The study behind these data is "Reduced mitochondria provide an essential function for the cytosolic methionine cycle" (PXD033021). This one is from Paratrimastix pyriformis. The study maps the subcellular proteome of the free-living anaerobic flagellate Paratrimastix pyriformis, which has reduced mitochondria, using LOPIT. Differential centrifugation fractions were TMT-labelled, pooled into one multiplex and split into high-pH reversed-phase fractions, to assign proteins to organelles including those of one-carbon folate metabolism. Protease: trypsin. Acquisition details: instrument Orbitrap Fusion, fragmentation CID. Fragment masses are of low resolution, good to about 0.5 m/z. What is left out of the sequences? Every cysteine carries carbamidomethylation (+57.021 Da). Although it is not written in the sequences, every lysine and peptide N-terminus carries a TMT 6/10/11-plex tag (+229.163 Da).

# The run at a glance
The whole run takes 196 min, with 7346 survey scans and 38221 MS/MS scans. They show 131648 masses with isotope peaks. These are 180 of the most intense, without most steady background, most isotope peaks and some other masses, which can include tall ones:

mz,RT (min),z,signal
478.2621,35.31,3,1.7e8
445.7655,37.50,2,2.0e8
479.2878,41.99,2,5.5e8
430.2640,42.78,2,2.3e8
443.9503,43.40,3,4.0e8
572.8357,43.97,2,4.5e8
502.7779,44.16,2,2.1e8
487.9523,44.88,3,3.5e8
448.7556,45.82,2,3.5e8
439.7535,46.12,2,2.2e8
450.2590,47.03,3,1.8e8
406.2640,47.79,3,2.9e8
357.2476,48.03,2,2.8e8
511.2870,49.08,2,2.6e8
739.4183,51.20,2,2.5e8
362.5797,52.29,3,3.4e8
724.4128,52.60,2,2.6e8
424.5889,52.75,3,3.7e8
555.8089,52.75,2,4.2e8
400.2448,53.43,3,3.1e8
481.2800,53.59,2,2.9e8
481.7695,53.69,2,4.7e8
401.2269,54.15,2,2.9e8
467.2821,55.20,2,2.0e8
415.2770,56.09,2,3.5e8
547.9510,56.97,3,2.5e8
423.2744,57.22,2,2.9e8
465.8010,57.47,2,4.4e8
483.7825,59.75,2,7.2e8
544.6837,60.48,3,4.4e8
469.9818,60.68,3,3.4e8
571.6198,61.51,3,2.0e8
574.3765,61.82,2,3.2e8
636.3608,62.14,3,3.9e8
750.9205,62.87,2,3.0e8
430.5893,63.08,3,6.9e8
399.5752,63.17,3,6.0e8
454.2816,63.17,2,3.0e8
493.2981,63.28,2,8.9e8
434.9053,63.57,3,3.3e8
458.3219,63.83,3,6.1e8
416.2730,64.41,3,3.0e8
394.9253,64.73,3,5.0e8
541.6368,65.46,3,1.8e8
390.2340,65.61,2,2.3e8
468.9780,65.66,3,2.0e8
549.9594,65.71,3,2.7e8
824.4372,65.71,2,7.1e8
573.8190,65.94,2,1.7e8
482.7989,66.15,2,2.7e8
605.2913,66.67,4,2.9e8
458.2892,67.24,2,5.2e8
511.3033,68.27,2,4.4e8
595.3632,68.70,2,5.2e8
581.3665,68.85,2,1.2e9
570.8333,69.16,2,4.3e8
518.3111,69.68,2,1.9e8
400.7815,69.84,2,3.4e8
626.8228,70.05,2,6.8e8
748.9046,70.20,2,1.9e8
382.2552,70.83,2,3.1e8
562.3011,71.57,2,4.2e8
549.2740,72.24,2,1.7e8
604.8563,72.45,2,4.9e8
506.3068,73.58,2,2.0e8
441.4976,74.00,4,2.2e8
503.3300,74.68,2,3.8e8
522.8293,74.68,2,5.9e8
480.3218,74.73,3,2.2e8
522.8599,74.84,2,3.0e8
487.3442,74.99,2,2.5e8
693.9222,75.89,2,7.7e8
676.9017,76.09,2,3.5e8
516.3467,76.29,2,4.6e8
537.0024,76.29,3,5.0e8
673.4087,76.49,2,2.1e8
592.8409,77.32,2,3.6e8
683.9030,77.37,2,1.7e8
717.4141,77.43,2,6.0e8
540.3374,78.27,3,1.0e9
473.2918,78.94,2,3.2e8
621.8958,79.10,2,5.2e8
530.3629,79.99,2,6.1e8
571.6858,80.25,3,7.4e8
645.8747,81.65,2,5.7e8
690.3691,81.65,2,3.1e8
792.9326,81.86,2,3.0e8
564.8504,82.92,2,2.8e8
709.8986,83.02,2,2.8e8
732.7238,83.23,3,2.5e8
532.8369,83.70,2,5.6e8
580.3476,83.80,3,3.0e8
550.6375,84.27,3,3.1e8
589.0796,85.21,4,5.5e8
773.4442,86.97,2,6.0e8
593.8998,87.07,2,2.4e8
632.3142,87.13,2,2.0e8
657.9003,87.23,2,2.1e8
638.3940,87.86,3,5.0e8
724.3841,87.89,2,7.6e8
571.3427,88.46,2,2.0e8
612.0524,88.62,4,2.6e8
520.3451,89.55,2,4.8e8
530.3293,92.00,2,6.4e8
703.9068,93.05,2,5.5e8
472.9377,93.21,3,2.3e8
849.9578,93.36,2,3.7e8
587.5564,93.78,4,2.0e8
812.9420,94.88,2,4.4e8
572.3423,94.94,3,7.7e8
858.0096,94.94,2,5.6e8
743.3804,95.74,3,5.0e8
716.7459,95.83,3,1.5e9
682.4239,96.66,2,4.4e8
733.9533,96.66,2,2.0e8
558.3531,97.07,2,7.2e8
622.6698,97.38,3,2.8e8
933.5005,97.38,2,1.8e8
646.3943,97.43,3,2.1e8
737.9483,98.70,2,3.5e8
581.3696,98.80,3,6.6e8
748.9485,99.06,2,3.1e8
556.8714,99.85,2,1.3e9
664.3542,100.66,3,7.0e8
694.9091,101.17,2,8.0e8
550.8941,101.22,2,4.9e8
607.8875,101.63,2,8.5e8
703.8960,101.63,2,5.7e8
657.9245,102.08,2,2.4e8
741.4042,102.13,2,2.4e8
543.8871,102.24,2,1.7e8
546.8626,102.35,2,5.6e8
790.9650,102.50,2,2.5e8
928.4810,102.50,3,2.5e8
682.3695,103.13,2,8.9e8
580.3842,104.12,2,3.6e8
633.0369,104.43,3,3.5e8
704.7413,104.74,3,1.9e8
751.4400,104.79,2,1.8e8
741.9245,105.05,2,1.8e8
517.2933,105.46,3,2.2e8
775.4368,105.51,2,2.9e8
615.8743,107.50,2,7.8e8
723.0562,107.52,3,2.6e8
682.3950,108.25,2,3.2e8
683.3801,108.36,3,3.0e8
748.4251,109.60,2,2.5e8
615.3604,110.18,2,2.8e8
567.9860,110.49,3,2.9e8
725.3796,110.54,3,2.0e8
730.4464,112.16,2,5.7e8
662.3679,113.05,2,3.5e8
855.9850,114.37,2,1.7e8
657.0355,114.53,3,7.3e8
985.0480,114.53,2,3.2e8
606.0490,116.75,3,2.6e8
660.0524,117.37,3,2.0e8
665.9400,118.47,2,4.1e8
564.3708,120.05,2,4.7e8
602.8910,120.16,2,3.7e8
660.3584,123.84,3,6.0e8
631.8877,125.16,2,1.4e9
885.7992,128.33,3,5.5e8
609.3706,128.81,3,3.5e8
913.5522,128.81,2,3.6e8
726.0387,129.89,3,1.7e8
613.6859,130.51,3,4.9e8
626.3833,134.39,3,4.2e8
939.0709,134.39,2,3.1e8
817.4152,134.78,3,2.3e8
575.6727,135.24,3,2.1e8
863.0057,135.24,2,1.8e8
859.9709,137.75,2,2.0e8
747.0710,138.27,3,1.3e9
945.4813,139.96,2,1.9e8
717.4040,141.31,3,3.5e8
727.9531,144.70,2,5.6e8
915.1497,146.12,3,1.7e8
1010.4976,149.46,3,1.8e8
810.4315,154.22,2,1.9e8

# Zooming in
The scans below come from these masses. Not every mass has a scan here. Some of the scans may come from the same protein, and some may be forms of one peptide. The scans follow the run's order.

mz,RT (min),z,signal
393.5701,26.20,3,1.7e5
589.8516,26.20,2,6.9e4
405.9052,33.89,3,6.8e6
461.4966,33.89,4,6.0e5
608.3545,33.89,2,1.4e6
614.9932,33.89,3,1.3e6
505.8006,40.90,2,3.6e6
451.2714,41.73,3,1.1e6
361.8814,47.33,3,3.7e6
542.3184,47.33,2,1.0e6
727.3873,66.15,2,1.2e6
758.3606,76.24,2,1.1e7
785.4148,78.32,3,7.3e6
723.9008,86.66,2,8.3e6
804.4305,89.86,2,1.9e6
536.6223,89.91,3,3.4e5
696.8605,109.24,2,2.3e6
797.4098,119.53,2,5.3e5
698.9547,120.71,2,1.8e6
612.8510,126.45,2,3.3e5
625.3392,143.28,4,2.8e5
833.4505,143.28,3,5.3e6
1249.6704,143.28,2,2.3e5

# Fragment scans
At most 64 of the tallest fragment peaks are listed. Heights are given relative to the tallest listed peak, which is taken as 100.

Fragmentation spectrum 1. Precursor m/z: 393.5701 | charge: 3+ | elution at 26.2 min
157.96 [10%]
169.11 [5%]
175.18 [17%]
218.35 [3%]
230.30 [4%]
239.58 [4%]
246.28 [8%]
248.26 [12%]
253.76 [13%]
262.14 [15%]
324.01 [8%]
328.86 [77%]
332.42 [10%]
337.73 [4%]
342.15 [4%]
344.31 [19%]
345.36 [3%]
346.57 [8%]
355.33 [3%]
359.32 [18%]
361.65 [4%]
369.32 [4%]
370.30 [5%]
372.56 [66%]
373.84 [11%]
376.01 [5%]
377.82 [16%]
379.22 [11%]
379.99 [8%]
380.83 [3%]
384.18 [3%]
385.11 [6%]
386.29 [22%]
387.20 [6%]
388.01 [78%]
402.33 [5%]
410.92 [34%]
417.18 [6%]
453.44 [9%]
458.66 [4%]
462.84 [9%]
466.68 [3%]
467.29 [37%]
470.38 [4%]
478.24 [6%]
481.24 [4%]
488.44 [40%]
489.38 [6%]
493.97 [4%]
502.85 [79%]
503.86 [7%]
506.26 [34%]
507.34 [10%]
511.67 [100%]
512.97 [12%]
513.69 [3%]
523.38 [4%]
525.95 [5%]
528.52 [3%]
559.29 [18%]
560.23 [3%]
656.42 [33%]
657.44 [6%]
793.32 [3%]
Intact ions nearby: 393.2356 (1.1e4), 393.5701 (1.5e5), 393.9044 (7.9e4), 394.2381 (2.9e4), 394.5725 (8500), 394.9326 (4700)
ID: RHPAELAR (confidence 99%)
Source protein: Glycosyl hydrolase family 13 catalytic domain-containing protein (PAPYR_8354, A0ABQ8UEV0)
Labelled peaks: y1 175.18, y2 246.28, y3 359.32, y4 488.44, y5 559.29, y6 656.42, y6++ 328.86, b1 386.29, b2 523.38, b2++ 262.14, b4++ 346.57, b5++ 410.92, b6++ 467.29, b7++ 502.85, b1 isotope 387.20, y4 isotope 489.38, y5 isotope 560.23, y6 isotope 657.44

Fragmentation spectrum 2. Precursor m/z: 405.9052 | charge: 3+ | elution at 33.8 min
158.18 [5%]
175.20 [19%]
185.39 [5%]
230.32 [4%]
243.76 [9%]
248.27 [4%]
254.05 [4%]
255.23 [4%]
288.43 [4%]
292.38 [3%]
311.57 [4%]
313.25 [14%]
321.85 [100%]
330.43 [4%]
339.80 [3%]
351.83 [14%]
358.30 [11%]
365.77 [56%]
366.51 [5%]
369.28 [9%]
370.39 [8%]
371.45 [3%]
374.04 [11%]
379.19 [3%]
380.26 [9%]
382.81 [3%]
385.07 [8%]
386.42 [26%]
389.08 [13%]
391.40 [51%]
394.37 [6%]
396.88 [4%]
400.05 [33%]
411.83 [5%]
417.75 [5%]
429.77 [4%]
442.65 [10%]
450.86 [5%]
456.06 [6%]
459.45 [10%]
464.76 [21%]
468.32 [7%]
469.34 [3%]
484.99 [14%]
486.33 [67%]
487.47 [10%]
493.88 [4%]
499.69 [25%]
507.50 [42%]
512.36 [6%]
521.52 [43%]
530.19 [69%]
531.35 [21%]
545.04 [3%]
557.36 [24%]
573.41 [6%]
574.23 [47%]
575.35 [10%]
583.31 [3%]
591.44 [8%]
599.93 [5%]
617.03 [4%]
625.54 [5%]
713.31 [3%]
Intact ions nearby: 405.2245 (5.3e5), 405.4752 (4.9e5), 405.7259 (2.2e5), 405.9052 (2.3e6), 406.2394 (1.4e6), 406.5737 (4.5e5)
ID: QTDRPTLR (confidence 99%)
Source protein: Glycosyl hydrolase family 13 catalytic domain-containing protein (PAPYR_8354, A0ABQ8UEV0)
Labelled peaks: y1 175.20, y3 389.08, y4 486.33, y4++ 243.76, y5++ 321.85, y7++ 429.77, b1 358.30, b2 459.45, b3 574.23, b4++ 365.77, b6++ 464.76, b7++ 521.52, b3-NH3 557.36, precursor-H2O+++ 400.05, y4 isotope 487.47, b3 isotope 575.35

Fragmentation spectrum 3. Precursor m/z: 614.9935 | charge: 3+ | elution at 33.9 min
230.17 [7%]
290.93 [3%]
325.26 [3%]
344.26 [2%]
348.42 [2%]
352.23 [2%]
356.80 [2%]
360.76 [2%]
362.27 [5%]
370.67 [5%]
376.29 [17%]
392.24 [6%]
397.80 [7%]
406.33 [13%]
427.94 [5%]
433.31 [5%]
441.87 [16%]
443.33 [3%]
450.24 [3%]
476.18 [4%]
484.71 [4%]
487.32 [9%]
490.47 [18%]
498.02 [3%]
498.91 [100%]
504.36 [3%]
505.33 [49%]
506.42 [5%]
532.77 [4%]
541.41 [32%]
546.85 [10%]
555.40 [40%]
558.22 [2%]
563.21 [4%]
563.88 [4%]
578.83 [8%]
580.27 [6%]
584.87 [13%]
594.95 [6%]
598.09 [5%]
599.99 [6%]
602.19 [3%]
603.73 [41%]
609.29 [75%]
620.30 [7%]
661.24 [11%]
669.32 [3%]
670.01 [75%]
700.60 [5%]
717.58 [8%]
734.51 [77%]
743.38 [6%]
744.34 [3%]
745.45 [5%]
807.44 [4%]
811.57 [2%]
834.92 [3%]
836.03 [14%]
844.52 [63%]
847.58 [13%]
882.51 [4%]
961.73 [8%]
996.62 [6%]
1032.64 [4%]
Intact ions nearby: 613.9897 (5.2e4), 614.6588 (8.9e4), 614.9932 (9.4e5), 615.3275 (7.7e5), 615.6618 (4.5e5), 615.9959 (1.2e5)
ID: RGHCAANINDEK (confidence 99%)
Source protein: Serine/threonine-protein phosphatase PP1 isozyme 9 (PAPYR_125, A0ABQ8UUX6)
Labelled peaks: y1 376.29, y2 505.33, y3 620.30, y5 847.58, y7 1032.64, b2 443.33, b3 580.27, b5 811.57, b5++ 406.33, b6 882.51, b6++ 441.87, b7 996.62, b7++ 498.91, b8++ 555.40, b10++ 670.01, y2-H2O 487.32, b10-H2O++ or b10-NH3++ 661.24, y4 or b11++ 734.51, precursor-H2O+++ 609.29, y2 isotope 506.42

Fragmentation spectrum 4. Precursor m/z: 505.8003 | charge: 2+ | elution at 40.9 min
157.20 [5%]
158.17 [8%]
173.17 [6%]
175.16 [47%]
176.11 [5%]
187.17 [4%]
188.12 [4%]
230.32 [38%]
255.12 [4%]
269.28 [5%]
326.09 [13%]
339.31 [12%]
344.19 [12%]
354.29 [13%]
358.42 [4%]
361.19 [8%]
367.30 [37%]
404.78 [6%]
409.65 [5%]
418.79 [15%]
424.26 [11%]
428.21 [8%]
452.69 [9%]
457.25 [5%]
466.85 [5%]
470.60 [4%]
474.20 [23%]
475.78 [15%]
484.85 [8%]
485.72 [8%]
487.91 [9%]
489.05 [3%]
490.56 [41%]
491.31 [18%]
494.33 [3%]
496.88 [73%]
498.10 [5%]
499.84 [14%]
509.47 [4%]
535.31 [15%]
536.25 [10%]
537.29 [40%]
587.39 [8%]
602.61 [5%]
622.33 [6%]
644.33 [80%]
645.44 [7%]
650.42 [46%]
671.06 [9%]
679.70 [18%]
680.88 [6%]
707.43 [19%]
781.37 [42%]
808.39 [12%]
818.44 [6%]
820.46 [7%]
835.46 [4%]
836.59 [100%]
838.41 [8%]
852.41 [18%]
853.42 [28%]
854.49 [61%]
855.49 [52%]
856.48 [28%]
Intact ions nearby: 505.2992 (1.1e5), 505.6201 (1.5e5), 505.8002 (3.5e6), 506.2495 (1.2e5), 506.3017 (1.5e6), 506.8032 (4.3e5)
ID: HGLLGER (confidence 99%)
Source protein: Amidohydrolase family protein (PAPYR_5732, A0ABQ8UP84)
Labelled peaks: y1 175.16, y3 361.19, y4 474.20, y5 587.39, y6 644.33, b1 367.30, b2 424.26, b3 537.29, b4 650.42, b5 707.43, b5++ 354.29, b6 836.59, b6++ 418.79, y1-H2O 157.20, y1-NH3 158.17, y3-NH3 344.19, y4-NH3 457.25, b6-H2O 818.44, a1 339.31, a3 509.47, precursor-H2O++ 496.88, y6 isotope 645.44

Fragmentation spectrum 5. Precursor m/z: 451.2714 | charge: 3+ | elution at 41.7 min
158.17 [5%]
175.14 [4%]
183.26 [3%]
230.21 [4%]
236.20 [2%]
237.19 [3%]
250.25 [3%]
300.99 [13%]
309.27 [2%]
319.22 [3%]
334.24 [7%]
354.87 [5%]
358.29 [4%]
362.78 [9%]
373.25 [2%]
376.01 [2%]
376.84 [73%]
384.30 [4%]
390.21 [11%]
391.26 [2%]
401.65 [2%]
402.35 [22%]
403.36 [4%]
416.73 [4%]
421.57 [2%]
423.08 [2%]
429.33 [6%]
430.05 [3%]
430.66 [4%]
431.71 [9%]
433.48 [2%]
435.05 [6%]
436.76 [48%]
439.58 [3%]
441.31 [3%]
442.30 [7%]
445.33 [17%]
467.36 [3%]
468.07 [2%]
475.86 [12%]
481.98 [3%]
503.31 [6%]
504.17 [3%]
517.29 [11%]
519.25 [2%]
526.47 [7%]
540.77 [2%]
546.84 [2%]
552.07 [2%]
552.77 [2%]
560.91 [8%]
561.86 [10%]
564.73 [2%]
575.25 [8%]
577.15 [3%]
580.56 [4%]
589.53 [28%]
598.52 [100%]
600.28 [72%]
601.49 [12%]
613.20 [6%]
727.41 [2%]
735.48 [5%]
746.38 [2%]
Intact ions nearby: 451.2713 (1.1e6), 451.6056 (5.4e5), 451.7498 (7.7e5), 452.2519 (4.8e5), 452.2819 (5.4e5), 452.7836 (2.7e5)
ID: ATPPRPIASGR (confidence 95%)
Source protein: Serine/threonine-protein phosphatase PP1 isozyme 9 (PAPYR_125, A0ABQ8UUX6)
Labelled peaks: y1 175.14, y3 319.22, y4 390.21, y5 503.31, y6 600.28, y9++ 475.86, b2 402.35, b5++ 376.84, b10++ 589.53, y6++ or b1 300.99, b8++ or y10-H2O++ 517.29, precursor-H2O+++ 445.33, y4 isotope 391.26, b2 isotope 403.36, y5 isotope 504.17

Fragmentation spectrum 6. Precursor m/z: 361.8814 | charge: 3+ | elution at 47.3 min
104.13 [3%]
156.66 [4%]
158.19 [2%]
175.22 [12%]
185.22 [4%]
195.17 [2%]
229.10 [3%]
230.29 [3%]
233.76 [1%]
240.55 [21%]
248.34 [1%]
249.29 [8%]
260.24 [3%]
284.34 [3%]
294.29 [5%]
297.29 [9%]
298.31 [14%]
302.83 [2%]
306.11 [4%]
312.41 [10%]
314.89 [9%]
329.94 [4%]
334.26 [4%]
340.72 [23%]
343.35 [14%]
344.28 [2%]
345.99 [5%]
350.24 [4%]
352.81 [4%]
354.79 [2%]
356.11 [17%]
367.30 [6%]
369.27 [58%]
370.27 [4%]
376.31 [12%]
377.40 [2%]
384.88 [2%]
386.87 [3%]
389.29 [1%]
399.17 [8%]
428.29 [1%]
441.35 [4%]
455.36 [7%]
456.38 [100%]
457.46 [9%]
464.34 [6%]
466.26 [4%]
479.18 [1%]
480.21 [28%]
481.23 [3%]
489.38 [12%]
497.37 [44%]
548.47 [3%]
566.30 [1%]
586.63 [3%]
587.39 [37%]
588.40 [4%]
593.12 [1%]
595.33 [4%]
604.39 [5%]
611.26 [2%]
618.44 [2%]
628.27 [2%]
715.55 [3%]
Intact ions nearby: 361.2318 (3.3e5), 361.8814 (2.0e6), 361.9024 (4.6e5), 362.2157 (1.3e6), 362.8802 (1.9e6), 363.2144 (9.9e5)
ID: ILMQGHR (confidence 99%)
Source protein: Amidohydrolase family protein (PAPYR_5732, A0ABQ8UP84)
Labelled peaks: y1 175.22, y2 312.41, y2++ 156.66, y3 369.27, y3++ 185.22, y4 497.37, y4++ 249.29, y5++ 314.89, b1 343.35, b2 456.38, b3 587.39, b4 715.55, b5++ 386.87, b6++ 455.36, y1-NH3 158.19, precursor-H2O+++ 356.11, immonium M 104.13, y3 isotope 370.27, b2 isotope 457.46, b3 isotope 588.40

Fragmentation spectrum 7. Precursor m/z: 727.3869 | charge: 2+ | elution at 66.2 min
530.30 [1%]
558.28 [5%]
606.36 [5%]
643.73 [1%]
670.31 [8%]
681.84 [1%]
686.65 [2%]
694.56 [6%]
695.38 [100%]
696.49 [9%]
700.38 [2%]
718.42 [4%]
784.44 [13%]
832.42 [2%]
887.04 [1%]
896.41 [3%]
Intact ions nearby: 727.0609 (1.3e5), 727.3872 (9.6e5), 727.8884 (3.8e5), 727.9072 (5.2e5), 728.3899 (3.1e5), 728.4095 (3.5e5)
ID: GTGLPEPGPM[Oxidation]PR (confidence 60%)
Source protein: Glycosyl hydrolase family 13 catalytic domain-containing protein (PAPYR_8354, A0ABQ8UEV0), if the peptide is right
Labelled peaks: y6 670.31, y8 896.41, b4 558.28, b6 784.44, precursor-H2O++ 718.42

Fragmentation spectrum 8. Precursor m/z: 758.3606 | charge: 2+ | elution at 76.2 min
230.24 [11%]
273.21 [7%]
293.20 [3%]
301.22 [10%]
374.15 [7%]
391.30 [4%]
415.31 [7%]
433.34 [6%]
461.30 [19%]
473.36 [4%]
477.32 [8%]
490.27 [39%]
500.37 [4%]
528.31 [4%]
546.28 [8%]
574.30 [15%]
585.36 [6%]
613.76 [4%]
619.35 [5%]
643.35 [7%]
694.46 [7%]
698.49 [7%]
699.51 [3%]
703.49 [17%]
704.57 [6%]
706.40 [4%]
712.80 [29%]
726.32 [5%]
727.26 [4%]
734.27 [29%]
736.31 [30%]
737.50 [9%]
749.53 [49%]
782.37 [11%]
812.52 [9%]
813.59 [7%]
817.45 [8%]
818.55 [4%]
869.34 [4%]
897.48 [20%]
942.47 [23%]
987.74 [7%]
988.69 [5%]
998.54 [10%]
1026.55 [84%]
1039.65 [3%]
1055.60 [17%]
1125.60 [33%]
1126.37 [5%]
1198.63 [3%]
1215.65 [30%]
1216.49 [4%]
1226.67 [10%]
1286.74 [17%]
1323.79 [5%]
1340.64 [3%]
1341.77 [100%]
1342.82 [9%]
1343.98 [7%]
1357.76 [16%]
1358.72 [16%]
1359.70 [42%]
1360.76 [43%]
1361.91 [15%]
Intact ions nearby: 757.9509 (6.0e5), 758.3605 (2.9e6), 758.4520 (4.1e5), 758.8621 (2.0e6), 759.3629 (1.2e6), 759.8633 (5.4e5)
ID: ACLCYEVTDR (confidence 99%)
Source protein: Amidohydrolase family protein (PAPYR_5732, A0ABQ8UP84)
Labelled peaks: y3 391.30, y4 490.27, y5 619.35, y6 782.37, y7 942.47, y8 1055.60, y8++ 528.31, y9 1215.65, b1 301.22, b2 461.30, b3 574.30, b4 734.27, b5 897.48, b6 1026.55, b7 1125.60, b8 1226.67, b9 1341.77, y3-NH3 374.15, y4-NH3 473.36, b9-H2O 1323.79, a2 433.34, a3 546.28, a4 706.40, a6 998.54, precursor-H2O++ 749.53, y9 isotope 1216.49, b9 isotope 1342.82

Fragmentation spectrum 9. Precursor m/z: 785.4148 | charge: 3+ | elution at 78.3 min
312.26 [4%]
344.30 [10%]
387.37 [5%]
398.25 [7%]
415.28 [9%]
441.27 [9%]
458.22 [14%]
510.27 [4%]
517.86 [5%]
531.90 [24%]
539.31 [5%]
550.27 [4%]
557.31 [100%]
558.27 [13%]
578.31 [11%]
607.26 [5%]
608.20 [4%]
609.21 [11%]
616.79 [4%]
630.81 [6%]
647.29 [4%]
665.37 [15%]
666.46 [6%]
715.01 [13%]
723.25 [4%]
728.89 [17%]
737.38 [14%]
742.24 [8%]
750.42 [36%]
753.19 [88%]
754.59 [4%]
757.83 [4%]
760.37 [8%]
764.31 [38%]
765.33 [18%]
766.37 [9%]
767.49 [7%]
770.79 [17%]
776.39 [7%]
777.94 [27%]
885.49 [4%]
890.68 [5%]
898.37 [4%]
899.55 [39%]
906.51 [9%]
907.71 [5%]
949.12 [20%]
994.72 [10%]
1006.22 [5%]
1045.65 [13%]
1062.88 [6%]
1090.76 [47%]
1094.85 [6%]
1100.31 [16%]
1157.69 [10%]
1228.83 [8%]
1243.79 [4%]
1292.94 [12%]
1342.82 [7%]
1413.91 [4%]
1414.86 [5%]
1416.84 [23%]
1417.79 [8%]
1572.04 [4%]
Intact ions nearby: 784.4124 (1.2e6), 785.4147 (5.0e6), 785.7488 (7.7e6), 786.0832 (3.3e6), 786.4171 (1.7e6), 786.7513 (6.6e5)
ID: NAYSIQRPTPVDPEVPADR (confidence 99%)
Source protein: Serine/threonine-protein phosphatase PP1 isozyme 9 (PAPYR_125, A0ABQ8UUX6)
Labelled peaks: y4 458.22, y5 557.31, y8 898.37, y18++ 1006.22, b1 344.30, b2 415.28, b3 578.31, b4 665.37, b6 906.51, b7++ 531.90, b9++ 630.81, b11++ 728.89, b14++ 899.55, b15++ 949.12, b18++ 1090.76, y4-NH3 441.27, b2-NH3 398.25, b5-H2O 760.37, b7-NH3 1045.65, a2 387.37, a3 550.27, a5 750.42, y5 isotope 558.27, b4 isotope 666.46, b6 isotope 907.71

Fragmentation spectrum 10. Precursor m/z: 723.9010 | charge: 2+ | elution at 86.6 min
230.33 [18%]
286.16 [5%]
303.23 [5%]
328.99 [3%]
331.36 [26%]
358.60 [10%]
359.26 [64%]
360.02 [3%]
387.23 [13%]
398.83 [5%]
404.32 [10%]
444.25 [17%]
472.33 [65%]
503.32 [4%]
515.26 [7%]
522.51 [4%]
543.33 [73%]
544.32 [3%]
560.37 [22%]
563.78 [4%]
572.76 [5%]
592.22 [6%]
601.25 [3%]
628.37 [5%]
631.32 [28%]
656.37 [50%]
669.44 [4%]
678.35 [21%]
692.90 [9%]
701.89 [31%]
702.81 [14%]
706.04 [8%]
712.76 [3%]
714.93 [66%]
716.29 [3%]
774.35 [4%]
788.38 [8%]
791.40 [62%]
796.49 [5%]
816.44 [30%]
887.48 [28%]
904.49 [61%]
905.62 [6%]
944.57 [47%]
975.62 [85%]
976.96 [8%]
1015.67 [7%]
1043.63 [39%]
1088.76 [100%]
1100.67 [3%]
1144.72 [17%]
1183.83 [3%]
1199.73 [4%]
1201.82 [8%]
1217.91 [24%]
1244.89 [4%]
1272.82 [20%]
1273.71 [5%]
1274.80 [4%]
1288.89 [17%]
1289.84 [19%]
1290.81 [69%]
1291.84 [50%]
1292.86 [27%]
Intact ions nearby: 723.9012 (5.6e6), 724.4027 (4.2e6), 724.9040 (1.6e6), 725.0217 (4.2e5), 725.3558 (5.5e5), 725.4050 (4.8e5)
ID: ELALCAGVTGAR (confidence 99%)
Source protein: Succinylglutamate desuccinylase / Aspartoacylase family protein (PAPYR_6486, A0ABQ8UKW6)
Labelled peaks: y3 303.23, y4 404.32, y5 503.32, y6 560.37, y7 631.32, y8 791.40, y9 904.49, y10 975.62, y11 1088.76, b1 359.26, b2 472.33, b3 543.33, b4 656.37, b5 816.44, b6 887.48, b7 944.57, b8 1043.63, b9 1144.72, b11 1272.82, y3-NH3 286.16, y8-NH3 774.35, a1 331.36, a2 444.25, a3 515.26, a4 628.37, a5 788.38, a8 1015.67, y4-NH3 or y8-H2O++ 387.23, precursor-H2O++ 714.93, b3 isotope 544.32, y9 isotope 905.62, b11 isotope 1273.71

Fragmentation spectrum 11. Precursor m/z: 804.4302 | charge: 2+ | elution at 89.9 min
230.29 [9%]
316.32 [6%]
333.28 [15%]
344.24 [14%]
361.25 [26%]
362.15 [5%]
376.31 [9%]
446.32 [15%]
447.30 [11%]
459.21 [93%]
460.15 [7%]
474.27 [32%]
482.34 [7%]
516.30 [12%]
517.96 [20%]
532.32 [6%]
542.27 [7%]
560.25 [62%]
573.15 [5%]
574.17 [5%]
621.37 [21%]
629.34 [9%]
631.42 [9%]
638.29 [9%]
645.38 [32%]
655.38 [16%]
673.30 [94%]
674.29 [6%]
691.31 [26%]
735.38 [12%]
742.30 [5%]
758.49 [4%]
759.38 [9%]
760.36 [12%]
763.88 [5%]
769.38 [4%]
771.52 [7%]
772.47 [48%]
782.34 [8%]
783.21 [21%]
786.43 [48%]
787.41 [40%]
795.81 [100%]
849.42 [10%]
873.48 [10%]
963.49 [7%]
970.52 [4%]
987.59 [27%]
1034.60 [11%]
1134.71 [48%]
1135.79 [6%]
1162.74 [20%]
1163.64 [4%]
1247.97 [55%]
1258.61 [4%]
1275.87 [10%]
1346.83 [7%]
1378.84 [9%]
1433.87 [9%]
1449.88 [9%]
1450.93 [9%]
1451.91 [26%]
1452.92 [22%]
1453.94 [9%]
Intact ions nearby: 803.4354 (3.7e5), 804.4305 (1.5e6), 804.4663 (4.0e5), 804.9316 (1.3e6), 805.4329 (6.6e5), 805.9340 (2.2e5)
ID: MLFNNNAQIASR (confidence 99%)
Source protein: Amidohydrolase family protein (PAPYR_5732, A0ABQ8UP84)
Labelled peaks: y5 574.17, y6 645.38, y7 759.38, y8 873.48, y9 987.59, y10 1134.71, y11 1247.97, b1 361.25, b2 474.27, b3 621.37, b4 735.38, b5 849.42, b6 963.49, b7 1034.60, b8 1162.74, b9 1275.87, b10 1346.83, b11 1433.87, y3-NH3 316.32, y9-NH3 970.52, b9-NH3 1258.61, y3 or a1 333.28, y4 or a2 446.32, precursor-H2O++ 795.81, b1 isotope 362.15, y10 isotope 1135.79, b8 isotope 1163.64

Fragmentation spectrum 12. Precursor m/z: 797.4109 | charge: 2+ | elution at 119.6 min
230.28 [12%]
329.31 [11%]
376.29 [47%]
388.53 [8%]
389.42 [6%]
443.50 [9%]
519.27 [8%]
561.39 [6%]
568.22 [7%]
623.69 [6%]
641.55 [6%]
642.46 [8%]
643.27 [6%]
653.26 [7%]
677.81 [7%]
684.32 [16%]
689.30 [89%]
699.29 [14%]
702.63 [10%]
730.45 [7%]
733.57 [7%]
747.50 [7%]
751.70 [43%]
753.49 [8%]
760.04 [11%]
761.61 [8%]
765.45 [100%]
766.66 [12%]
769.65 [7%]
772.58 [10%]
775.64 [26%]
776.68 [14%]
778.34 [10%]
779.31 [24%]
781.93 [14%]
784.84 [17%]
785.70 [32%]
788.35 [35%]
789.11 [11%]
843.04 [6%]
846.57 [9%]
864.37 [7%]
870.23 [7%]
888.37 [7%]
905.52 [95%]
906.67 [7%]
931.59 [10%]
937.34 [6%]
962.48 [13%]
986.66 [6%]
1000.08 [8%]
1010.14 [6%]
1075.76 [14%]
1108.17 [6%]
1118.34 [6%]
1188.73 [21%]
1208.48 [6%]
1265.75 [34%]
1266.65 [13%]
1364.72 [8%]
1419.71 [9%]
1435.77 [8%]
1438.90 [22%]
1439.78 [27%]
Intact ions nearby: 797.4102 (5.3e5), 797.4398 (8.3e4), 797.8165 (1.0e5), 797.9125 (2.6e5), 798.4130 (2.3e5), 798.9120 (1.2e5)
ID: VGGMDLCILCAR (confidence 99%)
Source protein: Uncharacterized protein (PAPYR_440, A0ABQ8UXI1)
Labelled peaks: y4 519.27, y7 905.52, y10 1208.48, y11 1265.75, b1 329.31, b3 443.50, b5 689.30, b7 962.48, b8 1075.76, b9 1188.73, b11 1419.71, y7-NH3 888.37, precursor-H2O++ 788.35, y7 isotope 906.67, y11 isotope 1266.65

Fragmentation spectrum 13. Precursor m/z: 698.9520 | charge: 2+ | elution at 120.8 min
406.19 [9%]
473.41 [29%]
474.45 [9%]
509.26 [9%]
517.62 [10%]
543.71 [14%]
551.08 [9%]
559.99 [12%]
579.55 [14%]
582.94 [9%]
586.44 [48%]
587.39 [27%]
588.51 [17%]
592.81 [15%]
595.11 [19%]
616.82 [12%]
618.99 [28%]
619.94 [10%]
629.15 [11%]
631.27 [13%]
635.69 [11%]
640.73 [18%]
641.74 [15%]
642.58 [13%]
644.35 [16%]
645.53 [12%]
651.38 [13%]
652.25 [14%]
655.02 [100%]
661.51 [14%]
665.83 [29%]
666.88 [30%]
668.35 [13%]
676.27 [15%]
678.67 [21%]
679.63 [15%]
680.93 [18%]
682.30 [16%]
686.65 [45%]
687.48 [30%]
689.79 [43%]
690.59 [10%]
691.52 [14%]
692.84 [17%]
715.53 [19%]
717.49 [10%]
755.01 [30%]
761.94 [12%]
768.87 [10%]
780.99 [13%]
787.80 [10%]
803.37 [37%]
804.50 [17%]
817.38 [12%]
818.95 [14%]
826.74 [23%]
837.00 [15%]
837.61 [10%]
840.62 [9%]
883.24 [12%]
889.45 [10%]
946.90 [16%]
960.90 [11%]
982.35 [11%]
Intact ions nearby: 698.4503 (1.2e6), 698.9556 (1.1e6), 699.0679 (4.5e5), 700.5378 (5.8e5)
ID: unassigned

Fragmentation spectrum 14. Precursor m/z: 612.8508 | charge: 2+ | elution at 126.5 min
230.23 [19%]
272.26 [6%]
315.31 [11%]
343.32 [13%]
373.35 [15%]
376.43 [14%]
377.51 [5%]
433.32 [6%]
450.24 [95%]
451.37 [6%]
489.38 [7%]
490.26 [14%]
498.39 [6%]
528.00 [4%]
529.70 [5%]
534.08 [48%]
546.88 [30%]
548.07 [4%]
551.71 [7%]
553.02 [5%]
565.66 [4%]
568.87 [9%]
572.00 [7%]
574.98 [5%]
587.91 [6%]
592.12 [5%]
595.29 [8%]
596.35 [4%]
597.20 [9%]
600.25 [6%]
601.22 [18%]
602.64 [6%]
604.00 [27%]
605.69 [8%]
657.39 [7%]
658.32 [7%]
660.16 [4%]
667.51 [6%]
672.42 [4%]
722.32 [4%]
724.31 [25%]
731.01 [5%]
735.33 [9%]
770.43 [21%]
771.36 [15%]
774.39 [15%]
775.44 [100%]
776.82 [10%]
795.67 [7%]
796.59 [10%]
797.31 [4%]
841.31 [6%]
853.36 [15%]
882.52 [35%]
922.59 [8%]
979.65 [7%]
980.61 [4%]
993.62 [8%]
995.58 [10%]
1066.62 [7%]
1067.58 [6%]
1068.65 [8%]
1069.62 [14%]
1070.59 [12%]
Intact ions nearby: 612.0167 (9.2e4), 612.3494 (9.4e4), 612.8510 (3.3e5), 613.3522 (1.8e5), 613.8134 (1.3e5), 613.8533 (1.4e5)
ID: IFGIDFAGR (confidence 99%)
Source protein: tRNA-splicing endonuclease positive effector (PAPYR_8138, A0ABQ8UFV7)
Labelled peaks: y4 450.24, y7 735.33, y8 882.52, b1 343.32, b2 490.26, b5 775.44, b6 922.59, b7 993.62, a1 315.31, precursor-H2O++ 604.00, y4 isotope 451.37

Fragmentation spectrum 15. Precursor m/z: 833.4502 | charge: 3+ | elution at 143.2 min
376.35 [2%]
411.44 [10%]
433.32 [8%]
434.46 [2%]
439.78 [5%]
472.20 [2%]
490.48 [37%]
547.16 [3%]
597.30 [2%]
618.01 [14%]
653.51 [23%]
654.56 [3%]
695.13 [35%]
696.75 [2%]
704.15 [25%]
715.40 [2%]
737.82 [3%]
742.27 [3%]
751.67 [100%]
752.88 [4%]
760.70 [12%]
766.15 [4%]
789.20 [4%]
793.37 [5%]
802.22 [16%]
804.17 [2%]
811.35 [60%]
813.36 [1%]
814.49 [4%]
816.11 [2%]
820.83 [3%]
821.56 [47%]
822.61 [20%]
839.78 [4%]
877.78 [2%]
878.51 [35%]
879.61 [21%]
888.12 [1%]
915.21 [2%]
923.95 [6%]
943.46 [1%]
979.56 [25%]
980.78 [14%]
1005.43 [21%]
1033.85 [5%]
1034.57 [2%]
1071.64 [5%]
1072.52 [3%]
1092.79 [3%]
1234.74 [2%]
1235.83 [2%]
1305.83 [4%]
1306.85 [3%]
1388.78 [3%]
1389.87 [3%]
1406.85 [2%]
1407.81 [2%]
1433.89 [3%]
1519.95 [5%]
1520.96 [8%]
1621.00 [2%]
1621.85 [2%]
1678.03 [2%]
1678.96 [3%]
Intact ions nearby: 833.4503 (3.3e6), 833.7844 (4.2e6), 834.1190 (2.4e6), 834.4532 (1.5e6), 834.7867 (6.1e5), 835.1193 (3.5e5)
ID: ALWDVEQYATITGPAYGGK (confidence 99%)
Source protein: Succinylglutamate desuccinylase / Aspartoacylase family protein (PAPYR_6486, A0ABQ8UKW6)
Labelled peaks: y1 376.35, y2 433.32, y3 490.48, y6 821.56, y6++ 411.44, y7 878.51, y7++ 439.78, y8 979.56, y9 1092.79, y9++ 547.16, b4 715.40, b5 814.49, b7 1071.64, b8 1234.74, b8++ 618.01, b9 1305.83, b10 1406.85, b10++ 704.15, b11 1519.95, b11++ 760.70, b12 1621.00, b12++ 811.35, b13 1678.03, b13++ 839.78, b16++ 1005.43, b10-H2O 1388.78, b10-H2O++ 695.13, b11-H2O++ 751.67, b12-H2O++ 802.22, y4 or b9++ 653.51, y2 isotope 434.46, y6 isotope 822.61, y7 isotope 879.61, b7 isotope 1072.52, b8 isotope 1235.83, b9 isotope 1306.85, b10 isotope 1407.81, b12 isotope 1621.85

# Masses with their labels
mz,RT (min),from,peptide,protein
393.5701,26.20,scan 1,RHPAELAR,Glycosyl hydrolase family 13 catalytic domain-containing protein (A0ABQ8UEV0)
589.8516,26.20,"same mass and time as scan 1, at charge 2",RHPAELAR,Glycosyl hydrolase family 13 catalytic domain-containing protein (A0ABQ8UEV0)
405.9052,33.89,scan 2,QTDRPTLR,Glycosyl hydrolase family 13 catalytic domain-containing protein (A0ABQ8UEV0)
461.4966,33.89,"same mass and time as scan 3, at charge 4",RGHCAANINDEK,Serine/threonine-protein phosphatase PP1 isozyme 9 (A0ABQ8UUX6)
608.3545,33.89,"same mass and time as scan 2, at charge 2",QTDRPTLR,Glycosyl hydrolase family 13 catalytic domain-containing protein (A0ABQ8UEV0)
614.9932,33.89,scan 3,RGHCAANINDEK,Serine/threonine-protein phosphatase PP1 isozyme 9 (A0ABQ8UUX6)
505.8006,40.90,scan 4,HGLLGER,Amidohydrolase family protein (A0ABQ8UP84)
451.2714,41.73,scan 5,ATPPRPIASGR,Serine/threonine-protein phosphatase PP1 isozyme 9 (A0ABQ8UUX6)
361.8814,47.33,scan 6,ILMQGHR,Amidohydrolase family protein (A0ABQ8UP84)
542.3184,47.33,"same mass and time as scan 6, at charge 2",ILMQGHR,Amidohydrolase family protein (A0ABQ8UP84)
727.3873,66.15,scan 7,GTGLPEPGPM[Oxidation]PR (uncertain),"Glycosyl hydrolase family 13 catalytic domain-containing protein (A0ABQ8UEV0), if the peptide is right"
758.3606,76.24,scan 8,ACLCYEVTDR,Amidohydrolase family protein (A0ABQ8UP84)
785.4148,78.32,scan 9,NAYSIQRPTPVDPEVPADR,Serine/threonine-protein phosphatase PP1 isozyme 9 (A0ABQ8UUX6)
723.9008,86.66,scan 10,ELALCAGVTGAR,Succinylglutamate desuccinylase / Aspartoacylase family protein (A0ABQ8UKW6)
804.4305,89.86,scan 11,MLFNNNAQIASR,Amidohydrolase family protein (A0ABQ8UP84)
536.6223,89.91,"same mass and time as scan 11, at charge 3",MLFNNNAQIASR,Amidohydrolase family protein (A0ABQ8UP84)
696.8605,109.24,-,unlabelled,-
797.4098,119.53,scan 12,VGGMDLCILCAR,Uncharacterized protein (A0ABQ8UXI1)
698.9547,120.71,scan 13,unlabelled,-
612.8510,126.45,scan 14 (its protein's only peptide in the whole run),IFGIDFAGR,tRNA-splicing endonuclease positive effector (A0ABQ8UFV7) (rests on one peptide)
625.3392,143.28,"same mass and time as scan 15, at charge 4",ALWDVEQYATITGPAYGGK,Succinylglutamate desuccinylase / Aspartoacylase family protein (A0ABQ8UKW6)
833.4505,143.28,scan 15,ALWDVEQYATITGPAYGGK,Succinylglutamate desuccinylase / Aspartoacylase family protein (A0ABQ8UKW6)
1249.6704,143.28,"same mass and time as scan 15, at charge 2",ALWDVEQYATITGPAYGGK,Succinylglutamate desuccinylase / Aspartoacylase family protein (A0ABQ8UKW6)

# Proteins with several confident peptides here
- Scans 1 and 2: 2 peptides of Glycosyl hydrolase family 13 catalytic domain-containing protein (PAPYR_8354, A0ABQ8UEV0). These scans cover residues 273-280 and 379-386 of its 596 residues. Scan 7 may belong here too.
- Scans 3, 5 and 9: 3 peptides of Serine/threonine-protein phosphatase PP1 isozyme 9 (PAPYR_125, A0ABQ8UUX6). These scans cover residues 166-177, 622-640 and 781-791 of its 875 residues.
- Scans 4, 6, 8 and 11: 4 peptides of Amidohydrolase family protein (PAPYR_5732, A0ABQ8UP84). These scans cover residues 157-166, 260-266, 357-368 and 423-429 of its 457 residues.
- Scans 10 and 15: 2 peptides of Succinylglutamate desuccinylase / Aspartoacylase family protein (PAPYR_6486, A0ABQ8UKW6). These scans cover residues 45-63 and 260-271 of its 319 residues.